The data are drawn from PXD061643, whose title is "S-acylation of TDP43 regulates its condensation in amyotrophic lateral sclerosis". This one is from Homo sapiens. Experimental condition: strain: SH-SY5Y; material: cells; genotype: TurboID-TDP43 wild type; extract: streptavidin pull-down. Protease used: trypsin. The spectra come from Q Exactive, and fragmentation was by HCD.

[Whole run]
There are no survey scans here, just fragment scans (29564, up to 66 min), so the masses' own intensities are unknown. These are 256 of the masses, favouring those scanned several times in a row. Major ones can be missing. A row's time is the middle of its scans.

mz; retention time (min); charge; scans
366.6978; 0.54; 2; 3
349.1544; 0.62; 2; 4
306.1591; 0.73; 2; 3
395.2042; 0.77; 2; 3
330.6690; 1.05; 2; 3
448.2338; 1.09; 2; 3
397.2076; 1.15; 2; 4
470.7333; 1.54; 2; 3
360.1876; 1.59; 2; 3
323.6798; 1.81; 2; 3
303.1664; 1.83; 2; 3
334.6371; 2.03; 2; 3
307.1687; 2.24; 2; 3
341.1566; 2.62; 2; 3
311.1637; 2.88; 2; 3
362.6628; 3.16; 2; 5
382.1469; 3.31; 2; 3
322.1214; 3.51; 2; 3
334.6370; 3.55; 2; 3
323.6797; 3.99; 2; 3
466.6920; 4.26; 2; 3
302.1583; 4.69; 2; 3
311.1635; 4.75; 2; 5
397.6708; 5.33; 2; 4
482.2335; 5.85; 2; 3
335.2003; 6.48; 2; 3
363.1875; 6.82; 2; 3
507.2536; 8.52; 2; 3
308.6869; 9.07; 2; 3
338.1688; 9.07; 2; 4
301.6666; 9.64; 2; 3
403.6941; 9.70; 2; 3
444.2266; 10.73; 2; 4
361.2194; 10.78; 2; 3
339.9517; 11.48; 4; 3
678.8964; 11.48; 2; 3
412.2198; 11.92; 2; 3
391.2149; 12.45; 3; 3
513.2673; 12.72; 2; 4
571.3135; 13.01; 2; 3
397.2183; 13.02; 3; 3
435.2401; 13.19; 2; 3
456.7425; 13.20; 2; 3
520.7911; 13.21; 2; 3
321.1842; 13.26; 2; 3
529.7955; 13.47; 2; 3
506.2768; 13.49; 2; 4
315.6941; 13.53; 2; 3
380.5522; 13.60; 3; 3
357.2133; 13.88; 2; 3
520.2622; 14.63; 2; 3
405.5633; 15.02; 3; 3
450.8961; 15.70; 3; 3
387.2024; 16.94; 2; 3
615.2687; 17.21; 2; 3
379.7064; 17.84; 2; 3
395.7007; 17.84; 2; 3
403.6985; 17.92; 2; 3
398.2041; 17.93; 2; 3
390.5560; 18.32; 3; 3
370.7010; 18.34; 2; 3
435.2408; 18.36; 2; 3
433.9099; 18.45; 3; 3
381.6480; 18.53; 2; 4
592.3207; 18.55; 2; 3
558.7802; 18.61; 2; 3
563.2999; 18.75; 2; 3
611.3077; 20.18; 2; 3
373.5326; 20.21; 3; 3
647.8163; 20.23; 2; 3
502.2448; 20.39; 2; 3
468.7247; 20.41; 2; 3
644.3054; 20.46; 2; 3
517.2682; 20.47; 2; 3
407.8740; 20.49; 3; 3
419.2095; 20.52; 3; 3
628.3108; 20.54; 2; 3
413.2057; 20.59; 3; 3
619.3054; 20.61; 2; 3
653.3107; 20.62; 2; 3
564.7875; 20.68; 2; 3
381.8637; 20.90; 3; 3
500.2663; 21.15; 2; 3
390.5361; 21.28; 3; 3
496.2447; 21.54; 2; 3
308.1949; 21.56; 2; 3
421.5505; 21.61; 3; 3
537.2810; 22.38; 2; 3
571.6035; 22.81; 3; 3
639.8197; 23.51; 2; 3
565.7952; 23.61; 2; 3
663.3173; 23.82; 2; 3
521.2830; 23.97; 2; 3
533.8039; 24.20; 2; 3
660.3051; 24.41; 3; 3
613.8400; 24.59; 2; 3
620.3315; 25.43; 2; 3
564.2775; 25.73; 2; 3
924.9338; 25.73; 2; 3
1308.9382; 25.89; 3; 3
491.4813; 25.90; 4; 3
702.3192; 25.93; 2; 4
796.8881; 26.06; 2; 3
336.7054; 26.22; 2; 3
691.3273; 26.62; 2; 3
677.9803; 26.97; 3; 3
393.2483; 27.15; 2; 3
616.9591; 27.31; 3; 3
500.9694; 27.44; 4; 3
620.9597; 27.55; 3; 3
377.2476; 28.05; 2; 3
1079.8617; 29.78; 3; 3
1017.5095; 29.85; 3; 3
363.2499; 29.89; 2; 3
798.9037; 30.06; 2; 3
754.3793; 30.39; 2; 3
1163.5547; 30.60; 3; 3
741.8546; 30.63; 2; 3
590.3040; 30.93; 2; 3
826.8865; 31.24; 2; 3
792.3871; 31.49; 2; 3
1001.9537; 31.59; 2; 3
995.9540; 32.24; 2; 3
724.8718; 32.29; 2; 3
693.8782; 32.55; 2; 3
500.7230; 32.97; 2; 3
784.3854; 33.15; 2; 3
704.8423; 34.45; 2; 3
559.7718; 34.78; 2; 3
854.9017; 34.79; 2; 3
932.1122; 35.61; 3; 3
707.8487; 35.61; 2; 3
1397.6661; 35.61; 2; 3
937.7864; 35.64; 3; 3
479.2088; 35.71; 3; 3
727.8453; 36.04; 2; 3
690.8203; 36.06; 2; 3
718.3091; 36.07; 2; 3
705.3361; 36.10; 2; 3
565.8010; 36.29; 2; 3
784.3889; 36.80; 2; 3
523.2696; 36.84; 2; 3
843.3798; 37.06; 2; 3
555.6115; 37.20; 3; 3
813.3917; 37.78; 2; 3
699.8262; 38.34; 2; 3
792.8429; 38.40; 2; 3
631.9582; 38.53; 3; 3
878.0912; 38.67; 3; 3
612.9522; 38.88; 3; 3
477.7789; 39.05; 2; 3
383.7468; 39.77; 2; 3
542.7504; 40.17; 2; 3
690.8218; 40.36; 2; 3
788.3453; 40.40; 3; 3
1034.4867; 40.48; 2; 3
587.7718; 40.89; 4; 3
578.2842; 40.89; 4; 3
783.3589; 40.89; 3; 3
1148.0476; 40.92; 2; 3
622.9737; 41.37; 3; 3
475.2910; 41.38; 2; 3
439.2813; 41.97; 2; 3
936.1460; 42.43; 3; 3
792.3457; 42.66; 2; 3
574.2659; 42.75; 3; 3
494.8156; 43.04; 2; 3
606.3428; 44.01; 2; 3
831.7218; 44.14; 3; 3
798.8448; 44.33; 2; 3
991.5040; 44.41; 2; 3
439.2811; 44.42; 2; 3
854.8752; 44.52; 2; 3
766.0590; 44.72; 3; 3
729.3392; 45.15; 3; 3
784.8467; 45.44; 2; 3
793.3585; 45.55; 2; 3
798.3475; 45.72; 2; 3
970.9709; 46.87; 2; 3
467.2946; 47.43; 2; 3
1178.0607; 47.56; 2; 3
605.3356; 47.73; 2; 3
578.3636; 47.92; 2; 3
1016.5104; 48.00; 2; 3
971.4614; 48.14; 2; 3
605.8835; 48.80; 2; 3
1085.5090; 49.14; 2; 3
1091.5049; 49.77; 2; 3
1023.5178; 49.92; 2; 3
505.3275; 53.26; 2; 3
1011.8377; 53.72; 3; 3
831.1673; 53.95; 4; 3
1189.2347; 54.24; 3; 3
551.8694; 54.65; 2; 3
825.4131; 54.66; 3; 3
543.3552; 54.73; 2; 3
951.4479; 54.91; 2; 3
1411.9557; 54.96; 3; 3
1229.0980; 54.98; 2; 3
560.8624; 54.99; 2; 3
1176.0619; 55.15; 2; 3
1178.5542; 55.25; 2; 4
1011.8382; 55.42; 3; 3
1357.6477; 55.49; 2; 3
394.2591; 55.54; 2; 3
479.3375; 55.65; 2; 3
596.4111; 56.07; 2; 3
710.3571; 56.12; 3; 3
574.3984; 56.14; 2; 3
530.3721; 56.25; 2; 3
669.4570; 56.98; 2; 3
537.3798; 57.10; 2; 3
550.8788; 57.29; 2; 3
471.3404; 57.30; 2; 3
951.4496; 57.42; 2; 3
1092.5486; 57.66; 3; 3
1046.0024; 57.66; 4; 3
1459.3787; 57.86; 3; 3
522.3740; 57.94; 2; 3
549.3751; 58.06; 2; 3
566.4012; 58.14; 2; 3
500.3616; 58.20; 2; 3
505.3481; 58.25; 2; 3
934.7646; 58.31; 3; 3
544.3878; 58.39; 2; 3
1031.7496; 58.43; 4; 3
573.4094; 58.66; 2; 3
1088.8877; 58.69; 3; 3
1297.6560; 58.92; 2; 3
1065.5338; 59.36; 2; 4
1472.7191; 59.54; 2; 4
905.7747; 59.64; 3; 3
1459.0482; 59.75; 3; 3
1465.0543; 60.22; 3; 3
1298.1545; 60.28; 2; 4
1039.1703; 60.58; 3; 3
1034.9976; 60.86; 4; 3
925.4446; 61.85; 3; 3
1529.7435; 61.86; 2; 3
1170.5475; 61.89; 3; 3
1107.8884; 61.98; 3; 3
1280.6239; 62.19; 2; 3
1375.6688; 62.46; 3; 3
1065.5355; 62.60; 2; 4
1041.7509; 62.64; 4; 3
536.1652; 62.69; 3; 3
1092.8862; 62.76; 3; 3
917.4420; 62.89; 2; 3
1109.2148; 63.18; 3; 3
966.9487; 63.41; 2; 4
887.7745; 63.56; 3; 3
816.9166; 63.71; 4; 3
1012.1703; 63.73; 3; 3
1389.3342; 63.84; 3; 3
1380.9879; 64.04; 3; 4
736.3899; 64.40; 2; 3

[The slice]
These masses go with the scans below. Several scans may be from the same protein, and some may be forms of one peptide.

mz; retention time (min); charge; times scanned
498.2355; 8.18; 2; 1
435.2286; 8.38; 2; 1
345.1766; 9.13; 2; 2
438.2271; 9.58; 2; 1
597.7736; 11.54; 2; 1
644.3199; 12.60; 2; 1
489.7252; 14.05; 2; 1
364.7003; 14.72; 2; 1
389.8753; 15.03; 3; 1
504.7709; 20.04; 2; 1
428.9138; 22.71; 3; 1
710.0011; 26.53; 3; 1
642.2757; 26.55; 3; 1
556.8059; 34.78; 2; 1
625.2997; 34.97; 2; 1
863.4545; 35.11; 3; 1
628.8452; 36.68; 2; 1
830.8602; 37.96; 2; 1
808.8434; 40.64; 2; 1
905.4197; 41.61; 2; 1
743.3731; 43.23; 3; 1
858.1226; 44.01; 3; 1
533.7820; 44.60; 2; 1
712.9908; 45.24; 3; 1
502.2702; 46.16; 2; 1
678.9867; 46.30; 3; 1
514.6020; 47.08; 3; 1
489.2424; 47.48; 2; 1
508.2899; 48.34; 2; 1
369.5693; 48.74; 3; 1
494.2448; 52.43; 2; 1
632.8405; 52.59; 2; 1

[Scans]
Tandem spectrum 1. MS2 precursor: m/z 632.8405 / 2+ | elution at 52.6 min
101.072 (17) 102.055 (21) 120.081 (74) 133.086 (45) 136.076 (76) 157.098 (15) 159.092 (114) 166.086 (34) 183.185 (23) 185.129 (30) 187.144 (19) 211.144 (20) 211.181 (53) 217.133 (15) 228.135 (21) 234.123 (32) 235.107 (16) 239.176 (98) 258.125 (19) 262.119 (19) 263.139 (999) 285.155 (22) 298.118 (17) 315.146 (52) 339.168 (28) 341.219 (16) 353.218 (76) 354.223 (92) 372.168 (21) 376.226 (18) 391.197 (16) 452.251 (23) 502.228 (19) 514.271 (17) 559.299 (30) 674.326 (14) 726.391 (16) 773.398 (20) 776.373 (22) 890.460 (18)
Hits:
1) YAWQGVALLPF [very strong, 98%]
From: 5'-3' exoribonuclease 2 (XRN2, Q9H0D6)
Marked peaks: 263.14 y2, 159.09 imm(W), 136.08 imm(Y), 120.08 imm(F), 315.15 int WQ, 166.09 y1, 185.13 int AL, 776.37 b7, 285.16 int QGV, 372.17 int WQG, 228.14 int GVA, 211.14 int LP, 258.13 int AW, 376.23 y3, 101.07 imm(Q), 341.22 int GVAL, 235.11 b2, 157.10 int GV

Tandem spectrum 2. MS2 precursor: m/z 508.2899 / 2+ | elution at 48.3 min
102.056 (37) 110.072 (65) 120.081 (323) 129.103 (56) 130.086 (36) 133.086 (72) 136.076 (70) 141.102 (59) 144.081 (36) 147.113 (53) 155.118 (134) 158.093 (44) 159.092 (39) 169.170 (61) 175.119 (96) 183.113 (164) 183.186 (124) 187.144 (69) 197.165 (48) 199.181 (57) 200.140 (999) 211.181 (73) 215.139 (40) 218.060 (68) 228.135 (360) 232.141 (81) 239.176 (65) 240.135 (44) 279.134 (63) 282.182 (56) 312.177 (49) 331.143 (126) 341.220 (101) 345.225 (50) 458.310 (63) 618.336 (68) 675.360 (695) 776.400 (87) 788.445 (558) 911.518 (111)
Hits:
1) NLIGC[Carbamidomethyl]IIGR [very strong, 99%]
From: Poly(rC)-binding protein 1 (PCBP1, Q15365)
Marked peaks: 200.14 a2, 675.36 y6, 788.45 y7, 228.14 b2, 331.14 int IGC[Carbamidomethyl], 341.22 b3, 175.12 y1, 232.14 y2, 218.06 int GC[Carbamidomethyl], 618.34 y5, 458.31 y4, 345.23 y3, 158.09 y1-NH3

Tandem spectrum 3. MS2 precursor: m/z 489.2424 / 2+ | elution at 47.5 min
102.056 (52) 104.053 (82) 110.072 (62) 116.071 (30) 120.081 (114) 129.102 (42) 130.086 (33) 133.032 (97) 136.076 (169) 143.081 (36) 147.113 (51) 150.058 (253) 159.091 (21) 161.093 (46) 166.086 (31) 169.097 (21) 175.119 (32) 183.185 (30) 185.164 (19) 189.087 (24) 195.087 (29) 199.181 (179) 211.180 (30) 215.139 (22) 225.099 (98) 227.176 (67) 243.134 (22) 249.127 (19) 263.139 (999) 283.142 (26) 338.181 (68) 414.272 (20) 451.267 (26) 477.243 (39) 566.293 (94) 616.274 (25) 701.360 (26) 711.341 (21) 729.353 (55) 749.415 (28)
Hits:
1) TFLDYYR [very strong, 98%]
From: Cytosolic carboxypeptidase 6 (AGBL4, Q5VU57)
Marked peaks: 136.08 imm(Y), 120.08 imm(F), 338.18 y2, 729.35 y5, 477.24 b4, 175.12 y1, 616.27 y4, 711.34 y5-H2O, 249.13 b2

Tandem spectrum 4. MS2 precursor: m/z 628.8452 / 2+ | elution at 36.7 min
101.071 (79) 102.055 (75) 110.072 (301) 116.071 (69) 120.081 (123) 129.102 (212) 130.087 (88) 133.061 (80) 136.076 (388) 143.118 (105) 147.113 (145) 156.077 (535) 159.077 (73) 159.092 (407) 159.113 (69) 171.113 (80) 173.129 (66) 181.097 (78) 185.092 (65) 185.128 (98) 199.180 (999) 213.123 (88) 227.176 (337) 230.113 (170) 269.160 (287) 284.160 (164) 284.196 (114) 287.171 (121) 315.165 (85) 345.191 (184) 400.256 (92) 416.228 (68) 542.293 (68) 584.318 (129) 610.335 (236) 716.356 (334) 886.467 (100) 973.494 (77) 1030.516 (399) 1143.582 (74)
Hits:
1) ILGSGISSSSVLH [very strong, 99%]
From: T-complex protein 1 subunit theta (CCT8, P50990)
Marked peaks: 199.18 a2, 156.08 y1, 1030.52 y11, 227.18 b2, 716.36 y7, 110.07 imm(H), 269.16 y2, 284.20 b3, 143.12 int LG-CO, 886.47 y9, 315.17 y6^2, 171.11 int LG, 973.49 y10, 542.29 y5

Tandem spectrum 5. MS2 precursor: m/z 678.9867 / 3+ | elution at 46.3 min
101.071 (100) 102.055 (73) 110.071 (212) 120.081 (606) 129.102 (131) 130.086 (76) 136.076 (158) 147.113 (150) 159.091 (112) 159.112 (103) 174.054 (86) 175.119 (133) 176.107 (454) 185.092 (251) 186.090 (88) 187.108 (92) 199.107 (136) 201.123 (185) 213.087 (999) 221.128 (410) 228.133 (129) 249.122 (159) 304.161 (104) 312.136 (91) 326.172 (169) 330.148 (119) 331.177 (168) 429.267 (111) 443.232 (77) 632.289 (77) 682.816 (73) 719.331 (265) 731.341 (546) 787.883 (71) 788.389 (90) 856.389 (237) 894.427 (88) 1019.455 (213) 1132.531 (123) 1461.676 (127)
Hits:
1) FTPDIPTMLYHGTQEER [strong, 90%]
From: Lymphoid-specific helicase (HELLS, Q9NRZ9)
Marked peaks: 213.09 int PD, 120.08 imm(F), 731.34 y12^2, 221.13 a2, 719.33 y6, 185.09 int PD-CO, 856.39 y7, 1019.46 y8, 110.07 imm(H), 326.17 int PDI, 249.12 b2, 136.08 imm(Y), 199.11 int TP, 175.12 y1, 1461.68 y12, 1132.53 y9, 330.15 int PTM, 304.16 y2, 101.07 imm(Q), 312.14 int PTM-H2O, 788.39 y13^2 isotope, 632.29 y10^2, 443.23 int IPTM, 102.06 imm(E), 682.82 y11^2, 787.88 y13^2

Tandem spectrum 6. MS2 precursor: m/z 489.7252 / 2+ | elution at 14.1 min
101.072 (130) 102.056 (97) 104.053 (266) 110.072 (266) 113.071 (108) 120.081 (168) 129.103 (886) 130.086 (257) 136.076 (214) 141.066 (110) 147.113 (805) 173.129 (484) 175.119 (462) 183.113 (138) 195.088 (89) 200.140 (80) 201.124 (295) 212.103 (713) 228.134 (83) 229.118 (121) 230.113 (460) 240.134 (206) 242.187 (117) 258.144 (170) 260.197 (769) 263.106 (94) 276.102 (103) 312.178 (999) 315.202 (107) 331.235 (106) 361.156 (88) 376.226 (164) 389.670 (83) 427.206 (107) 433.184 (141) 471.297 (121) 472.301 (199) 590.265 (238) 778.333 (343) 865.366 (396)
Hits:
1) LSGMYDHR [very strong, 99%]
From: Heterogeneous nuclear ribonucleoprotein F (HNRNPF, P52597)
Marked peaks: 312.18 y2, 173.13 a2, 175.12 y1, 865.37 y7, 778.33 y6, 201.12 b2, 104.05 imm(M), 110.07 imm(H), 590.27 y4, 136.08 imm(Y), 240.13 b3-H2O, 258.14 b3, 433.18 y7^2, 183.11 b2-H2O, 427.21 y3, 276.10 int SGM, 361.16 y5^2, 389.67 y6^2

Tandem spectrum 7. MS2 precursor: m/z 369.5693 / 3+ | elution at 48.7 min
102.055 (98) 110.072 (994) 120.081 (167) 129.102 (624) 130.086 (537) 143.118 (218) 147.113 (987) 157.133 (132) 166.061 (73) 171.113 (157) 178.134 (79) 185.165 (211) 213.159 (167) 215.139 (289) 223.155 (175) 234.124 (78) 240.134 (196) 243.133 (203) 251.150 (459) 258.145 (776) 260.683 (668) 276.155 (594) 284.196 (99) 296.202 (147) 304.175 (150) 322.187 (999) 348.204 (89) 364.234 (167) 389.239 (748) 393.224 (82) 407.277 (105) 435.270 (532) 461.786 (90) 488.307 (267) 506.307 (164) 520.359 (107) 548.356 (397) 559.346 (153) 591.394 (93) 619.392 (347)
Hits:
1) ALHLLAVLEK [very strong, 99%]
From: CCR4-NOT transcription complex subunit 10 (CNOT10, Q9H9A5)
Marked peaks: 322.19 b3, 110.07 imm(H), 147.11 y1, 258.15 y2-H2O, 389.24 y3, 129.10 y1-H2O, 276.16 y2, 130.09 y1-NH3, 435.27 b4, 251.15 int LH, 548.36 b5, 619.39 b6, 215.14 int LE-CO, 488.31 y4, 143.12 int AV-CO, 185.17 int VL-CO, 243.13 int LE, 223.16 int LH-CO, 364.23 int LHL, 213.16 int VL, 171.11 int AV, 559.35 y5, 304.18 b3-H2O, 157.13 a2, 520.36 a5, 407.28 a4, 284.20 int LAV, 102.06 imm(E), 591.39 a6, 461.79 y8^2

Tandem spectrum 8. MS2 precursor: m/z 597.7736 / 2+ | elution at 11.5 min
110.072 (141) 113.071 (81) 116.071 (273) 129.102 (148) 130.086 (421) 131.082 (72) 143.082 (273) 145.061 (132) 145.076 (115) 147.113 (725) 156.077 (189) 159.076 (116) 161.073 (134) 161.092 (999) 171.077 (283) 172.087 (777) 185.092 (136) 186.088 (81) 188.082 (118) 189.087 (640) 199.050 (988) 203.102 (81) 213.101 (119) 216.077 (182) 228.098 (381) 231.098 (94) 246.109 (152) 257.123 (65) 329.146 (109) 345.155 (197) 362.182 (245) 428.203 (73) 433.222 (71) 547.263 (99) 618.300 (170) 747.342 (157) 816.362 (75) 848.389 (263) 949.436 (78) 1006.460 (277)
Hits: not identified

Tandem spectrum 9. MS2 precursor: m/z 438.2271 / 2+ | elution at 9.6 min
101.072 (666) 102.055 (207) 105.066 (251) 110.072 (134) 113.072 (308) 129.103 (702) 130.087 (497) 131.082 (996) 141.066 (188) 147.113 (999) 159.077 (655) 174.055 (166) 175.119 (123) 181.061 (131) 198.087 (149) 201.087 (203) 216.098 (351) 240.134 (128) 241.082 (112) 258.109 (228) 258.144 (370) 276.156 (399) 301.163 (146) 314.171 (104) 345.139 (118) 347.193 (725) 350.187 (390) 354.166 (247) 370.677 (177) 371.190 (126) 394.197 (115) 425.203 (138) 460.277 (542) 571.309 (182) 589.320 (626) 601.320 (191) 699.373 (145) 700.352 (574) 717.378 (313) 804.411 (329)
Hits:
1) ASQEIAEK [weak, 50%]
2) ASQELAEK [weak, 50%]
From: Heterogeneous nuclear ribonucleoprotein F (HNRNPF, P52597) (or a close relative)
Marked peaks, assuming the first: 147.11 y1, 131.08 a2, 347.19 y3, 129.10 y1-H2O, 101.07 imm(Q), 159.08 b2, 589.32 y5, 700.35 y6-NH3, 460.28 y4, 130.09 y1-NH3, 276.16 y2, 350.19 y6-H2O^2, 258.14 y2-H2O, 216.10 int SQ, 804.41 y7, 717.38 y6, 258.11 int QE, 102.06 imm(E), 201.09 int AE, 141.07 b2-H2O, 571.31 y5-H2O, 198.09 int SQ-H2O, 699.37 y6-H2O, 345.14 int SQE, 394.20 y7-NH3^2, 314.17 int EIA

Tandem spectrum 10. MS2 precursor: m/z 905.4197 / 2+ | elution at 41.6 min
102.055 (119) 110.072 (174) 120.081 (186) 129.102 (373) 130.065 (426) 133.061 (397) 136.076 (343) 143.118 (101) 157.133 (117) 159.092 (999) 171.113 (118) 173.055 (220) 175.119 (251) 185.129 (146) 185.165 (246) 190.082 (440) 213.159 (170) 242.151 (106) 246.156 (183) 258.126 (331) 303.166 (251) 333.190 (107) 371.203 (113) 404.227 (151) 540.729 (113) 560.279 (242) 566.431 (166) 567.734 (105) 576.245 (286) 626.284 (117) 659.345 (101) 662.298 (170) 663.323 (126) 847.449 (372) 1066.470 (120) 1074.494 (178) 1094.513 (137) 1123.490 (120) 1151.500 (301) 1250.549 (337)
Hits:
1) SPHQNVC[Carbamidomethyl]EQAVWALGN [strong, 90%]
From: Importin subunit alpha-4 (KPNA3, O00505) (or a close relative)
Marked peaks: 159.09 imm(W), 190.08 y2, 133.06 y1, 1250.55 b11, 1151.50 b10, 576.25 b10^2, 303.17 y3, 560.28 y5, 173.06 y2-NH3, 110.07 imm(H), 185.13 int AL, 663.32 b6, 1123.49 a10, 102.06 imm(E), 171.11 int AV, 157.13 int AL-CO, 540.73 b9^2, 242.15 int ALG, 567.73 b10-NH3^2, 659.35 y6, 143.12 int AV-CO

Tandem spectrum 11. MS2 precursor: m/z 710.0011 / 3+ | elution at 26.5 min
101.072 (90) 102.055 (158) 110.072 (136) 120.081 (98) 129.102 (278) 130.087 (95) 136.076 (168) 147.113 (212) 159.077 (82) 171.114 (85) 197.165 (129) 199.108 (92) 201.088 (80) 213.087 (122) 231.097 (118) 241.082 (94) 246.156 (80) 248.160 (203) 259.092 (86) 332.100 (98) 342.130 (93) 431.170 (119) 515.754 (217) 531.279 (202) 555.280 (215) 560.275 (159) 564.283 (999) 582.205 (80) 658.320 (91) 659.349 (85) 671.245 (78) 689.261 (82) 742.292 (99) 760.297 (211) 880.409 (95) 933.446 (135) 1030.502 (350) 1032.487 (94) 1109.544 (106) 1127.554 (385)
Hits:
1) EEETEAAIGAPPTATEGPETK [strong, 90%]
From: Transcription intermediary factor 1-beta (TRIM28, Q13263)
Marked peaks: 564.28 y11^2, 1127.55 y11, 1030.50 y10, 129.10 y1-H2O, 515.75 y10^2, 555.28 y11-H2O^2, 147.11 y1, 760.30 b7, 248.16 y2, 531.28 y5, 102.06 a1, 933.45 y9, 231.10 a2, 1109.54 y11-H2O, 742.29 b7-H2O, 130.09 y1-NH3, 241.08 b2-H2O, 199.11 int PT, 259.09 b2, 171.11 int IG, 689.26 b6, 201.09 int EA, 671.25 b6-H2O

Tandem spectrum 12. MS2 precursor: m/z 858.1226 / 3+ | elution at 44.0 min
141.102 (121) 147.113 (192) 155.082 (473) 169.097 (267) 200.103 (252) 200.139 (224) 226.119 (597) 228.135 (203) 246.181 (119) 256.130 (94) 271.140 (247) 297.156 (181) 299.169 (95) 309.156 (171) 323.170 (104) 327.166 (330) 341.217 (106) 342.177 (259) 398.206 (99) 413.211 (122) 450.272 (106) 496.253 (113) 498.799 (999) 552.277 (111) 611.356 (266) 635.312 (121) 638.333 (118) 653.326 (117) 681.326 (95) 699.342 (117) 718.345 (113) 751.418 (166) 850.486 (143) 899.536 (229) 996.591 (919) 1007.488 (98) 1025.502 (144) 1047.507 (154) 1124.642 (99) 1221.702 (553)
Hits:
1) GAAAAATGQPGTAPAGTPGAPPLAGMAIVK [strong, 90%]
From: Transcription intermediary factor 1-beta (TRIM28, Q13263)
Marked peaks: 498.80 y10^2, 996.59 y10, 226.12 int QP, 1221.70 y13, 155.08 int PG, 327.17 int PGTA, 169.10 int AP, 611.36 y13^2, 342.18 b5, 200.10 b3, 271.14 b4, 899.54 y9, 147.11 y1, 297.16 int APAG, 1025.50 b13, 413.21 b6, 141.10 int AP-CO, 246.18 y2, 699.34 b9, 496.25 b7-H2O, 450.27 y9^2, 323.17 int PGAP, 1124.64 y12, 1007.49 b13-H2O, 681.33 b9-H2O, 256.13 int PGT

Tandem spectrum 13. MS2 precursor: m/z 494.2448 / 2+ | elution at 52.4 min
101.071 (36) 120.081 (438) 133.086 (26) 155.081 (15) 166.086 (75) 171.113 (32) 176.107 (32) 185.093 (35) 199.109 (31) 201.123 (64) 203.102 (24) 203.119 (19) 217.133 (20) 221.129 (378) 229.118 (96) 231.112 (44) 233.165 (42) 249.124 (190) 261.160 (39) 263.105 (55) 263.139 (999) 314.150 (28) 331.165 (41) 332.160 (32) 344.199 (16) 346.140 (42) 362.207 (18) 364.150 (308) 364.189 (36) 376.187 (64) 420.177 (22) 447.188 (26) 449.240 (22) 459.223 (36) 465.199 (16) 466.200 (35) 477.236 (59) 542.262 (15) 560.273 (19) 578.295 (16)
Hits:
1) TFDLFTPF [very strong, 99%]
From: Cap-specific mRNA (nucleoside-2'-O-)-methyltransferase 1 (CMTR1, Q8N1G2)
Marked peaks: 263.14 y2, 120.08 imm(F), 221.13 a2, 364.15 b3, 249.12 b2, 229.12 int DL, 166.09 y1, 376.19 int FDL, 201.12 int DL-CO, 477.24 b4, 263.11 int FD, 231.11 b2-H2O, 233.17 int LF-CO, 346.14 b3-H2O, 261.16 int LF, 364.19 y3, 459.22 b4-H2O, 171.11 int TP-CO, 199.11 int TP, 449.24 a4, 362.21 int LFT, 344.20 int LFT-H2O

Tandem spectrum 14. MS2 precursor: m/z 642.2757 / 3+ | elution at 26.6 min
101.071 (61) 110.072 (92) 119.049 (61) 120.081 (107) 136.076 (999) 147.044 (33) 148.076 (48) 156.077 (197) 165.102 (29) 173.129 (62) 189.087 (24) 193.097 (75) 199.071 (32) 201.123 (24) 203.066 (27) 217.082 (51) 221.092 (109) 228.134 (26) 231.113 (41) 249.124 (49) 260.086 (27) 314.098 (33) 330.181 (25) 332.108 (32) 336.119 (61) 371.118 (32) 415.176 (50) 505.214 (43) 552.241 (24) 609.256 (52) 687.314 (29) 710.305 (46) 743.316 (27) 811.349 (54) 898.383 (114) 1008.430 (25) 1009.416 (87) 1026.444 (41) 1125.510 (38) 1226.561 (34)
Hits:
1) YGDSEFTVQSTTGHC[Carbamidomethyl]VH [very strong, 99%]
From: Heterogeneous nuclear ribonucleoprotein F (HNRNPF, P52597)
Marked peaks: 136.08 imm(Y), 156.08 y1, 898.38 y8, 221.09 b2, 120.08 imm(F), 110.07 imm(H), 193.10 a2, 173.13 int TV-CO, 101.07 imm(Q), 336.12 b3, 811.35 y7, 609.26 y5, 217.08 int SE, 415.18 y3, 249.12 int FT, 710.31 y6, 505.21 y9-NH3^2, 231.11 int FT-H2O, 1026.44 y9, 1125.51 y10, 1226.56 y11, 314.10 int DSE-H2O, 332.11 int DSE, 199.07 int SE-H2O, 687.31 y12^2, 203.07 int DS, 260.09 int GDS, 228.13 int VQ, 1008.43 y9-H2O, 189.09 int ST, 552.24 y4, 201.12 int TV

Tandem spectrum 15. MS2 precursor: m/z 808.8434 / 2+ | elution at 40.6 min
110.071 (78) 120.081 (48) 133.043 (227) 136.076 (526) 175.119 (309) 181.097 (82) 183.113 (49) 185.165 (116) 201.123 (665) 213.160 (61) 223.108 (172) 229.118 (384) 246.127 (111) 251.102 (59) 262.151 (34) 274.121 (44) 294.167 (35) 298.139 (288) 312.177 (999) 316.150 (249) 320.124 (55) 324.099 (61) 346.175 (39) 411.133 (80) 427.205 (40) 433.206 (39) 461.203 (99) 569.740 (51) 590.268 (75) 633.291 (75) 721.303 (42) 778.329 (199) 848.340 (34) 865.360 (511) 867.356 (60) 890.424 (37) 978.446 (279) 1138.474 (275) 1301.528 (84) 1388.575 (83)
Against scan 6, the neutral mass is about 638.24 Da heavier. Shared peaks include that scan's y1, y2, y3, y4, y6 and y7.
Hits:
1) DLSYC[Carbamidomethyl]LSGMYDHR [very strong, 99%]
From: Heterogeneous nuclear ribonucleoprotein F (HNRNPF, P52597)
Marked peaks: 312.18 y2, 201.12 a2, 136.08 imm(Y), 865.36 y7, 229.12 b2, 175.12 y1, 298.14 b3-H2O, 978.45 y8, 1138.47 y9, 316.15 b3, 133.04 imm(C(cam)), 778.33 y6, 223.11 int SY-CO, 246.13 int C[Carbamidomethyl]L-CO, 461.20 b4-H2O, 1301.53 y10, 1388.58 y11, 411.13 int SYC[Carbamidomethyl], 110.07 imm(H), 590.27 y4, 324.10 int YC[Carbamidomethyl], 251.10 int SY, 569.74 y9^2, 274.12 int C[Carbamidomethyl]L, 721.30 y5, 427.21 y3, 294.17 y2-H2O, 848.34 y7-NH3

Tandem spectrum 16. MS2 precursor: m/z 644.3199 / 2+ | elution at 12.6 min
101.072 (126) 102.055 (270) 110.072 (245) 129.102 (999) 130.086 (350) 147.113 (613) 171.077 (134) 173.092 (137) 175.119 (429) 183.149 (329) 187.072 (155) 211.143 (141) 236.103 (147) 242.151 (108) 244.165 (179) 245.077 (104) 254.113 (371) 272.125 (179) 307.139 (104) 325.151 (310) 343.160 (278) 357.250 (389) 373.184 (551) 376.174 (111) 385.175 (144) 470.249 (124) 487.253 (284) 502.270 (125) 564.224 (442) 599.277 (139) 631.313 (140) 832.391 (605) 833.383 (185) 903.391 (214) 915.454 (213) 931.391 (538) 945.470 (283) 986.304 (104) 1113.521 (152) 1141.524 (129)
Hits:
1) RTDPEC[Carbamidomethyl]TAPIK [strong, 90%]
From: Cap-specific mRNA (nucleoside-2'-O-)-methyltransferase 1 (CMTR1, Q8N1G2)
Marked peaks: 129.10 y1-H2O, 147.11 y1, 373.18 b3, 931.39 b8, 357.25 y3, 130.09 y1-NH3, 102.06 imm(E), 915.45 y8, 1113.52 y10-H2O, 599.28 b5, 1141.52 b10

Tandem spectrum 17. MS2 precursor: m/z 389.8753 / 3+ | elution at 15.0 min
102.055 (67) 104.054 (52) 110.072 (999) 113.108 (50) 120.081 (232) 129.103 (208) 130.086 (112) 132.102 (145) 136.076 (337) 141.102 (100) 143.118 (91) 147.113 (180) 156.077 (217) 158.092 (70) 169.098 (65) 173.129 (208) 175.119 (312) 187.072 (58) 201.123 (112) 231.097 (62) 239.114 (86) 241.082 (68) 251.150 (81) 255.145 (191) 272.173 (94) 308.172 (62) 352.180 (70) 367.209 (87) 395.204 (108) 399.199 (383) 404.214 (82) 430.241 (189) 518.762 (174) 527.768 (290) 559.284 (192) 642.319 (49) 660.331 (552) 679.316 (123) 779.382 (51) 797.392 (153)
Hits:
1) ISGLHTESAPR [very strong, 99%]
From: Fatty acid synthase (FASN, P49327)
Marked peaks: 110.07 imm(H), 660.33 y6, 399.20 y7^2, 175.12 y1, 527.77 y10^2, 173.13 a2, 559.28 y5, 255.15 y2-NH3, 430.24 y4, 518.76 y10-H2O^2, 797.39 y7, 201.12 b2, 395.20 int SGLH, 141.10 int AP-CO, 272.17 y2, 239.11 int HT, 251.15 int LH, 158.09 y1-NH3, 352.18 y10^3, 102.06 imm(E), 169.10 int AP, 308.17 int GLH, 231.10 int TE, 779.38 y7-H2O, 642.32 y6-H2O

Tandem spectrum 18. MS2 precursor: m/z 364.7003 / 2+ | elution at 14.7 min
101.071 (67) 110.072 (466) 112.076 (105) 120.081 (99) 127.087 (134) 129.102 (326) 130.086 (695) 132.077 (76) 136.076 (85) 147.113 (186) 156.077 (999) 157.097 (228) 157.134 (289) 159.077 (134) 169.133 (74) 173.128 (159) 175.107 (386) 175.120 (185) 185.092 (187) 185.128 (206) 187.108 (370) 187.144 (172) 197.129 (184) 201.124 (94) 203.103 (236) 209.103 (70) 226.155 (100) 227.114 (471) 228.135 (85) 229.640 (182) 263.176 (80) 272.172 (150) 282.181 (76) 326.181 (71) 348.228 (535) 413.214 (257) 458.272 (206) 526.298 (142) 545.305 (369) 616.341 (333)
Hits:
1) TTISVAH [very strong, 99%]
From: Protein FAM98A (FAM98A, Q8NCA5)
Marked peaks: 156.08 y1, 227.11 y2, 110.07 imm(H), 175.11 a2, 413.21 y4, 203.10 b2, 185.09 b2-H2O, 526.30 y5, 326.18 y3, 209.10 y2-H2O

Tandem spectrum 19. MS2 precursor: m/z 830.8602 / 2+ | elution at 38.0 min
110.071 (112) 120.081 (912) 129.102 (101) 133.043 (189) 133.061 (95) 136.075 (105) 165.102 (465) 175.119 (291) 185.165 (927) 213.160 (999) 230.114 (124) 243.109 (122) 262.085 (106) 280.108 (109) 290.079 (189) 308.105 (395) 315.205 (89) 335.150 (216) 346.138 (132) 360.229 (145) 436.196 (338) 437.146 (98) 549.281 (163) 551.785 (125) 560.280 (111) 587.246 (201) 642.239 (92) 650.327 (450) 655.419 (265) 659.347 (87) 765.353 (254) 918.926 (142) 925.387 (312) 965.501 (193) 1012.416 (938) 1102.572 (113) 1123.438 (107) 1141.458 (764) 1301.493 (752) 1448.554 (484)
Hits:
1) VLFC[Carbamidomethyl]ESC[Carbamidomethyl]DTLTC[Carbamidomethyl]R [very strong, 99%]
From: Transcription intermediary factor 1-beta (TRIM28, Q13263)
Marked peaks: 213.16 b2, 1012.42 y8, 185.17 a2, 120.08 imm(F), 1141.46 y9, 1301.49 y10, 1448.55 y11, 650.33 y5, 308.11 int FC[Carbamidomethyl], 436.20 y3, 925.39 y7, 175.12 y1, 765.35 y6, 335.15 y2, 133.04 imm(C(cam)), 290.08 int C[Carbamidomethyl]E, 549.28 y4, 360.23 b3, 1123.44 y9-H2O, 262.09 int TC[Carbamidomethyl], 437.15 int FC[Carbamidomethyl]E, 642.24 y10-H2O^2

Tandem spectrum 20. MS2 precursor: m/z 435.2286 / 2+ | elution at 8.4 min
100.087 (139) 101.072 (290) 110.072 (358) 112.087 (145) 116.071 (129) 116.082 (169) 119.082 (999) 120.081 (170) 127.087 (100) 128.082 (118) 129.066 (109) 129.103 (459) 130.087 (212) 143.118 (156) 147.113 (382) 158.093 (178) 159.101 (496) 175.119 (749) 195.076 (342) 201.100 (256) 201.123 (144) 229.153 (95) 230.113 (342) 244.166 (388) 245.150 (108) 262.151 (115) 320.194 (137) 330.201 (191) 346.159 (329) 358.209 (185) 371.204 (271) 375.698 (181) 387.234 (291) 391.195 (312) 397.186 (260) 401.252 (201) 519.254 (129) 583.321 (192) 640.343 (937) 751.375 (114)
Hits:
1) TQGPQNPK [very strong, 99%]
From: Acyl-coenzyme A thioesterase 9, mitochondrial (ACOT9, Q9Y305)
Marked peaks: 640.34 y6, 129.10 y1-H2O, 244.17 y2, 147.11 y1, 230.11 b2, 101.07 imm(Q), 397.19 int GPQN, 130.09 y1-NH3, 583.32 y5, 358.21 y3, 751.38 y7-NH3

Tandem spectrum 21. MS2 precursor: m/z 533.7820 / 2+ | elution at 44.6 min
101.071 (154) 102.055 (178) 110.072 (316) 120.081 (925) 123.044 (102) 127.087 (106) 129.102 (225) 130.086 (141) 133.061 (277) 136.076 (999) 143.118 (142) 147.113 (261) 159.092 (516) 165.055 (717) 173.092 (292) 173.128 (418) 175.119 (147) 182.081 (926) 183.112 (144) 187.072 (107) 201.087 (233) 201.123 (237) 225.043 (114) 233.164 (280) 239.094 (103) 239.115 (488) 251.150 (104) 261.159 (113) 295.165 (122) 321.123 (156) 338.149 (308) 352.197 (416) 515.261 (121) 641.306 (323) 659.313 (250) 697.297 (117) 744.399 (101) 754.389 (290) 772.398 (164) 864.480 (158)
Hits:
1) THLYGSLLY [very strong, 99%]
From: Nuclear pore complex protein Nup205 (NUP205, Q92621)
Marked peaks: 136.08 imm(Y), 182.08 y1, 239.12 b2, 352.20 b3, 641.31 b6-H2O, 110.07 imm(H), 754.39 b7-H2O, 659.31 b6, 772.40 b7, 295.17 y2, 515.26 b4, 744.40 a7

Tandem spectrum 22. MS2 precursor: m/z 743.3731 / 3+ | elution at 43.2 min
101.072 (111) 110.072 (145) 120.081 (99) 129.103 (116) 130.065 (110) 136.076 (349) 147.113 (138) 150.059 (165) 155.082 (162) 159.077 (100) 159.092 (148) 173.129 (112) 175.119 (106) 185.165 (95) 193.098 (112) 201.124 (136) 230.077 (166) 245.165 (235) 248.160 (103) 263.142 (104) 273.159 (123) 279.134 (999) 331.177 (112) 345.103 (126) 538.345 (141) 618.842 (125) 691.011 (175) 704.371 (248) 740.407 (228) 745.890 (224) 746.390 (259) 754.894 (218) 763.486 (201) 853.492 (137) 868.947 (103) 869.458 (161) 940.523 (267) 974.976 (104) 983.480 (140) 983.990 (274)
Hits:
1) ASPGPSSQAYDNLSLSDHLLR [strong, 90%]
From: Ubiquitin carboxyl-terminal hydrolase 9X (USP9X, Q93008)
Marked peaks: 136.08 imm(Y), 940.52 y8, 740.41 y6, 110.07 imm(H), 538.35 y4, 853.49 y7, 101.07 imm(Q), 175.12 y1, 159.08 b2

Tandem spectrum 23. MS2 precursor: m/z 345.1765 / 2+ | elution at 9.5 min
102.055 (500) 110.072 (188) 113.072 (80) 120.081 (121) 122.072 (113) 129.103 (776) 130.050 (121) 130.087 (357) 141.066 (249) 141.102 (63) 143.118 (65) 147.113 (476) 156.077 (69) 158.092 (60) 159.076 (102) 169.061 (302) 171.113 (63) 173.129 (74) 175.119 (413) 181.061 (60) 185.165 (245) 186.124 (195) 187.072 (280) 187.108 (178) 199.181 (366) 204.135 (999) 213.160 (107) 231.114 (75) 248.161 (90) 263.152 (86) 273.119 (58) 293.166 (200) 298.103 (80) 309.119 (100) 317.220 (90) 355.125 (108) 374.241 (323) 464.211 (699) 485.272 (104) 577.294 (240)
Hits:
1) EGEGLGK [very strong, 99%]
From: Cap-specific mRNA (nucleoside-2'-O-)-methyltransferase 1 (CMTR1, Q8N1G2) (or a close relative)
Marked peaks: 204.14 y2, 129.10 y1-H2O, 102.06 a1, 147.11 y1, 130.09 y1-NH3, 374.24 y4, 169.06 b2-H2O, 187.07 b2, 186.12 y2-H2O, 187.11 y2-NH3, 355.13 b4-H2O, 485.27 y5-H2O, 159.08 a2, 317.22 y3, 298.10 b3-H2O, 143.12 int GL-CO, 171.11 int GL

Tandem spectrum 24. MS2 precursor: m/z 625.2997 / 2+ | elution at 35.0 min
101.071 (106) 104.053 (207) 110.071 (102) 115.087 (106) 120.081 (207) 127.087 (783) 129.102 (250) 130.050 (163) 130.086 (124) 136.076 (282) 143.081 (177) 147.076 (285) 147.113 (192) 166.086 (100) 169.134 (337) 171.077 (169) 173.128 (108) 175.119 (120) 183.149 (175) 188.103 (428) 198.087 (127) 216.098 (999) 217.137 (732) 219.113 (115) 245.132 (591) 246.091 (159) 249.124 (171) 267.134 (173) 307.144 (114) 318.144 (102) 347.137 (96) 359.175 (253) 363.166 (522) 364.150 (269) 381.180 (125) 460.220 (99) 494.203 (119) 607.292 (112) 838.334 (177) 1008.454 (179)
Hits:
1) AAVGLSWEEC[Carbamidomethyl]K [strong, 85%]
From: Fatty acid synthase (FASN, P49327)
Marked peaks: 129.10 y1-H2O, 147.11 y1, 1008.45 y8, 838.33 y6, 143.08 b2, 130.09 y1-NH3, 307.14 y2, 115.09 a2

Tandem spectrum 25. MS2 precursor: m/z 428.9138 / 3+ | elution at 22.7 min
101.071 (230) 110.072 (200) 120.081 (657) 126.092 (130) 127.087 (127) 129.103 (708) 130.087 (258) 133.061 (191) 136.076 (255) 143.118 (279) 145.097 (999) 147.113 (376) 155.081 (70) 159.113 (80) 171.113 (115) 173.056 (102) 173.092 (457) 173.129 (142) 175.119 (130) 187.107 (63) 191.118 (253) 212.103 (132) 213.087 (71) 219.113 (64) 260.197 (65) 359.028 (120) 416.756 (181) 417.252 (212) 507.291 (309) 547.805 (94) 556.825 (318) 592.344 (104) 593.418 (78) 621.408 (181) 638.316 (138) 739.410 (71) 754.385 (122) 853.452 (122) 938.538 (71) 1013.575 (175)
Hits:
1) TAVSGIRPENLK [strong, 90%]
From: RNA exonuclease 4 (REXO4, Q9GZR2)
Marked peaks: 145.10 a2, 129.10 y1-H2O, 173.09 b2, 147.11 y1, 556.83 y10^2, 507.29 y9^2, 130.09 y1-NH3, 1013.58 y9, 592.34 y11^2, 739.41 y6-NH3, 155.08 b2-H2O, 260.20 y2

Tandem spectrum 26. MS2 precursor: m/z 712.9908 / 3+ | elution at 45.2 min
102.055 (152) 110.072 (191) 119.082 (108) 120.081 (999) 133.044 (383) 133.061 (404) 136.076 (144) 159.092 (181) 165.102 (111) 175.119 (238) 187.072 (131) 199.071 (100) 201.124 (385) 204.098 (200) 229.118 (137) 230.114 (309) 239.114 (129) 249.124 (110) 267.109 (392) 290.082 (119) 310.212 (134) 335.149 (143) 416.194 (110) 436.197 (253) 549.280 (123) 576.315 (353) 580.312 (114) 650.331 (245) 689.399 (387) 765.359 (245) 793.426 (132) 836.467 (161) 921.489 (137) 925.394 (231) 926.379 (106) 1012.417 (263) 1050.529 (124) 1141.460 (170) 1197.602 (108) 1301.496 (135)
Relative to scan 19, the neutral mass is about 476.24 Da heavier. The peaks in common include scan 19's y3, y4, y5, y6, y7, y8, y9 and y10. Moved by the same mass: that scan's b2 to 689.40 (b6 here), b3 to 836.47 (b7 here).
Hits:
1) HEPLVLFC[Carbamidomethyl]ESC[Carbamidomethyl]DTLTC[Carbamidomethyl]R [very strong, 99%]
From: Transcription intermediary factor 1-beta (TRIM28, Q13263)
Marked peaks: 120.08 imm(F), 267.11 b2, 689.40 b6, 133.04 imm(C(cam)), 576.32 b5, 1012.42 y8, 436.20 y3, 765.36 y6, 650.33 y5, 175.12 y1, 925.39 y7, 110.07 imm(H), 1141.46 y9, 836.47 b7, 102.06 imm(E), 335.15 y2, 1301.50 y10, 310.21 int PLV, 239.11 a2, 549.28 y4, 290.08 int C[Carbamidomethyl]E

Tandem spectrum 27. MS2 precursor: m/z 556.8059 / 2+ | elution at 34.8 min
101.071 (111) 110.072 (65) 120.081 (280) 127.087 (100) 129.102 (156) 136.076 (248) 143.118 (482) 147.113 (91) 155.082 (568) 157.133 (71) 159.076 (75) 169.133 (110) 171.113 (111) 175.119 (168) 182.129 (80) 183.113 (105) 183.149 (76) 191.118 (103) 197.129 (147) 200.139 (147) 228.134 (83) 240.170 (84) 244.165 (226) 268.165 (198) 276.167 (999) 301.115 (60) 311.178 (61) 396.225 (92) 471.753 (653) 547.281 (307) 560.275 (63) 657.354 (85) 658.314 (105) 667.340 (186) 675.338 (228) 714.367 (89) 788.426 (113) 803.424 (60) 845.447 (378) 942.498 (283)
Hits:
1) GIPGLQGVDTR [very strong, 99%]
From: Multifunctional protein CAD (CAD, P27708)
Marked peaks: 276.17 y2, 471.75 y9^2, 155.08 int PG, 143.12 a2, 845.45 y8, 547.28 y5, 942.50 y9, 675.34 y6, 268.17 b3, 175.12 y1, 788.43 y7, 101.07 imm(Q), 171.11 b2, 658.31 y6-NH3, 127.09 int PG-CO, 396.23 int PGLQ, 240.17 a3

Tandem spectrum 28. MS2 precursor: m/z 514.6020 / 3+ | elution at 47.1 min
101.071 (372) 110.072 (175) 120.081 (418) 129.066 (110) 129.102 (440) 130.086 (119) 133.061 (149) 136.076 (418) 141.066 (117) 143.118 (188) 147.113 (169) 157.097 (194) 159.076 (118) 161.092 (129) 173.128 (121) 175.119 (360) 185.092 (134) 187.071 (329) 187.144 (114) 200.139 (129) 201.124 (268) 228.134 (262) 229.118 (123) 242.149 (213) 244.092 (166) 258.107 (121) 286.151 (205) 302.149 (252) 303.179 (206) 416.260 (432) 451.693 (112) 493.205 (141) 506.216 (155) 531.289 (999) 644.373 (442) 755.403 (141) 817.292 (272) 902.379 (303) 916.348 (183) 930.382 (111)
Hits:
1) GGLQEVADQLDLQR [strong, 90%]
From: CCR4-NOT transcription complex subunit 8 (CNOT8, Q9UFF9)
Marked peaks: 531.29 y4, 644.37 y5, 416.26 y3, 101.07 imm(Q), 175.12 y1, 228.13 b3, 303.18 y2, 286.15 y2-NH3, 755.40 y6-NH3, 200.14 a3

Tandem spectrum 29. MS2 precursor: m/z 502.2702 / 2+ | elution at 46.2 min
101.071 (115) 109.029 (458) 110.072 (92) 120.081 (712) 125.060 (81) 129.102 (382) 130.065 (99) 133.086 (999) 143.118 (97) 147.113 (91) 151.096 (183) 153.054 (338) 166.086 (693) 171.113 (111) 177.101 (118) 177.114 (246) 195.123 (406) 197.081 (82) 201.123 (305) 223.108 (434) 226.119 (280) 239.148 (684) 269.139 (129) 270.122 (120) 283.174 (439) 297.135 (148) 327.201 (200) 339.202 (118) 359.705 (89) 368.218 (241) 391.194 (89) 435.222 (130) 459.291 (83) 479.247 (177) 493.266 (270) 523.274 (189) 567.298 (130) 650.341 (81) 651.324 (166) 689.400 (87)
Hits:
1) QWKPQLGF [moderate, 75%]
From: 5'-3' exoribonuclease 2 (XRN2, Q9H0D6), if the peptide is right
Marked peaks: 120.08 imm(F), 166.09 y1, 223.11 y2, 493.27 p-H2O^2, 523.27 b4-NH3, 651.32 b5-NH3, 297.14 b2-H2O, 339.20 int PQL, 101.07 a1, 689.40 y6, 650.34 b5-H2O

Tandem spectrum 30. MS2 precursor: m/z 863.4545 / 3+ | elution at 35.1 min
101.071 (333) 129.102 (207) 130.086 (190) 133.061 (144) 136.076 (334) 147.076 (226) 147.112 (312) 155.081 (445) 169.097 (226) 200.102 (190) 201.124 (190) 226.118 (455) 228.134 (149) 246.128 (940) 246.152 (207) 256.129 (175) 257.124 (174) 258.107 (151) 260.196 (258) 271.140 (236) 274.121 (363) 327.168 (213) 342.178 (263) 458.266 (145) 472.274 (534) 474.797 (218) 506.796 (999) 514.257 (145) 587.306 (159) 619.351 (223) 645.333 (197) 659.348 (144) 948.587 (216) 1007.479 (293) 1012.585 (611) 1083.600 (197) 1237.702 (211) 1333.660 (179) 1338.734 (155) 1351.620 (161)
Hits:
1) GAAAAATGQPGTAPAGTPGAPPLAGM[Oxidation]AIVK [weak, 40%]
From: Transcription intermediary factor 1-beta (TRIM28, Q13263), if the peptide is right
Marked peaks: 506.80 y10^2, 1012.59 y10, 226.12 int QP, 155.08 int PG, 101.07 a2, 147.11 y1, 1007.48 b13-H2O, 342.18 b5, 271.14 b4, 169.10 int AP, 619.35 y13^2, 474.80 y10-CH4SO^2, 948.59 y10-CH4SO, 327.17 int PGTA, 1237.70 y13, 129.10 y1-H2O, 130.09 y1-NH3, 200.10 b3, 1333.66 b17-H2O, 256.13 int PGT, 1338.73 y14, 514.26 b7, 458.27 y9^2

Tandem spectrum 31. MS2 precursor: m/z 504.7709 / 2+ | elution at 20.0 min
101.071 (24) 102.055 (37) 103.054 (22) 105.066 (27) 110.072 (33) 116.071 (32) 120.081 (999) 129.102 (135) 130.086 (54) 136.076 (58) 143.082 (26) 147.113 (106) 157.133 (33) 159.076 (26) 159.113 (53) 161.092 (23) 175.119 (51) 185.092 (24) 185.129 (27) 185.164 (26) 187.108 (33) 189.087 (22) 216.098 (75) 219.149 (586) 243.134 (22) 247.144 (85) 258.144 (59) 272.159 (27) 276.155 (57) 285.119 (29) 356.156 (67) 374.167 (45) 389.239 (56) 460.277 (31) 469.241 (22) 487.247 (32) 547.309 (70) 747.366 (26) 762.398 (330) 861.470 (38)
Hits:
1) FVSQSALEK [very strong, 99%]
From: Bifunctional glutamate/proline--tRNA ligase (EPRS1, P07814)
Marked peaks: 120.08 imm(F), 219.15 a2, 762.40 y7, 129.10 y1-H2O, 147.11 y1, 247.14 b2, 216.10 int SQ, 547.31 y5, 258.14 y2-H2O, 276.16 y2, 389.24 y3, 130.09 y1-NH3, 159.11 int VS-CO, 374.17 int SQSA, 861.47 y8, 102.06 imm(E), 157.13 int AL-CO, 187.11 int VS, 460.28 y4, 272.16 int SAL, 185.13 int AL, 159.08 int SA, 101.07 imm(Q), 243.13 int LE

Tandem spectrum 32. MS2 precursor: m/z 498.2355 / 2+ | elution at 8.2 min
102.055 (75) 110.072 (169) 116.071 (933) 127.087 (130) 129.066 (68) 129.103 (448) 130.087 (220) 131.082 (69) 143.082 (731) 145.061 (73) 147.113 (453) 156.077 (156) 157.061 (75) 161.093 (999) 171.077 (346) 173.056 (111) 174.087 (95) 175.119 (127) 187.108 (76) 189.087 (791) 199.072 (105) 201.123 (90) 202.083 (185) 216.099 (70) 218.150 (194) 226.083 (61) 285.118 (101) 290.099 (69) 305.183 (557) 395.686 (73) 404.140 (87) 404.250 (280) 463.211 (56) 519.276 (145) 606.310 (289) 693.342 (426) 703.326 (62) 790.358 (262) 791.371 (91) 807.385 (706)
Hits:
1) STNSSDVSAK [very strong, 99%]
From: WD repeat and HMG-box DNA-binding protein 1 (WDHD1, O75717)
Marked peaks: 161.09 a2, 189.09 b2, 807.39 y8, 305.18 y3, 147.11 y1, 129.10 y1-H2O, 693.34 y7, 171.08 b2-H2O, 606.31 y6, 404.25 y4, 790.36 y8-NH3, 130.09 y1-NH3, 218.15 y2, 202.08 int NS, 519.28 y5, 285.12 b3-H2O, 174.09 int NS-CO, 201.12 y2-NH3, 404.14 int NSSD, 187.11 int VS, 395.69 y8-NH3^2, 216.10 int TN, 290.10 int SSD

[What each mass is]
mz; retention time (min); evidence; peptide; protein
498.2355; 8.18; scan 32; STNSSDVSAK; WDHD1
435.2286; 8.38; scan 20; TQGPQNPK; ACOT9
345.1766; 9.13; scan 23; EGEGLGK; CMTR1 (or a close relative)
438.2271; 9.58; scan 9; ASQEIAEK (I or L uncertain); HNRNPF (or a close relative)
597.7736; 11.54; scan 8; unlabelled; -
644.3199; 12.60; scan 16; RTDPEC[Carbamidomethyl]TAPIK; CMTR1
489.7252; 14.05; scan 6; LSGMYDHR; HNRNPF
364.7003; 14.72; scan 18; TTISVAH; FAM98A
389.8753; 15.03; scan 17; ISGLHTESAPR; FASN
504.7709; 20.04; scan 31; FVSQSALEK; EPRS1
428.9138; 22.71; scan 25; TAVSGIRPENLK; REXO4
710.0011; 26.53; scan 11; EEETEAAIGAPPTATEGPETK; TRIM28
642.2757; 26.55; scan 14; YGDSEFTVQSTTGHC[Carbamidomethyl]VH; HNRNPF
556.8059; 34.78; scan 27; GIPGLQGVDTR; CAD
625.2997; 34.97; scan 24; AAVGLSWEEC[Carbamidomethyl]K; FASN
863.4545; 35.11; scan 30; GAAAAATGQPGTAPAGTPGAPPLAGM[Oxidation]AIVK (only a guess); TRIM28, if the peptide is right
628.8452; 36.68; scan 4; ILGSGISSSSVLH; CCT8
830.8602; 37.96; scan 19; VLFC[Carbamidomethyl]ESC[Carbamidomethyl]DTLTC[Carbamidomethyl]R; TRIM28
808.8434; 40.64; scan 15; DLSYC[Carbamidomethyl]LSGMYDHR; HNRNPF
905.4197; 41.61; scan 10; SPHQNVC[Carbamidomethyl]EQAVWALGN; KPNA3 (or a close relative)
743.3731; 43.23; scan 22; ASPGPSSQAYDNLSLSDHLLR; USP9X
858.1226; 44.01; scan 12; GAAAAATGQPGTAPAGTPGAPPLAGMAIVK; TRIM28
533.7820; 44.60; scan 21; THLYGSLLY; NUP205
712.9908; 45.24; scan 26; HEPLVLFC[Carbamidomethyl]ESC[Carbamidomethyl]DTLTC[Carbamidomethyl]R; TRIM28
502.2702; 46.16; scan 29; QWKPQLGF (uncertain); XRN2, if the peptide is right
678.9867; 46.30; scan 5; FTPDIPTMLYHGTQEER; HELLS
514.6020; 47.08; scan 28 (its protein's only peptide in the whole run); GGLQEVADQLDLQR; CNOT8 (rests on one peptide)
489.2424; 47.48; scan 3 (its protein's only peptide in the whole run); TFLDYYR; AGBL4 (rests on one peptide)
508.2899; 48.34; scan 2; NLIGC[Carbamidomethyl]IIGR; PCBP1
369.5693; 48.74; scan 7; ALHLLAVLEK; CNOT10
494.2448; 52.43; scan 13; TFDLFTPF; CMTR1
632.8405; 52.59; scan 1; YAWQGVALLPF; XRN2

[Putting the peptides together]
- Scans 6, 9, 14 and 15: 4 peptides of Heterogeneous nuclear ribonucleoprotein F (HNRNPF, P52597). These scans cover residues 160-167 and 263-292 of its 415 residues. 1 of the peptides could also come from a close relative.
- Scans 11, 12, 19 and 26: 4 peptides of Transcription intermediary factor 1-beta (TRIM28, Q13263). These scans cover residues 214-230 and 525-575 of its 835 residues. Scan 30 may belong here too.
- Scans 13, 16 and 23: 3 peptides of Cap-specific mRNA (nucleoside-2'-O-)-methyltransferase 1 (CMTR1, Q8N1G2). These scans cover residues 4-14, 102-108 and 405-412 of its 835 residues. 1 of the peptides could also come from a close relative.
- Scans 17 and 24: 2 peptides of Fatty acid synthase (FASN, P49327). These scans cover residues 621-631 and 1094-1104 of its 2511 residues.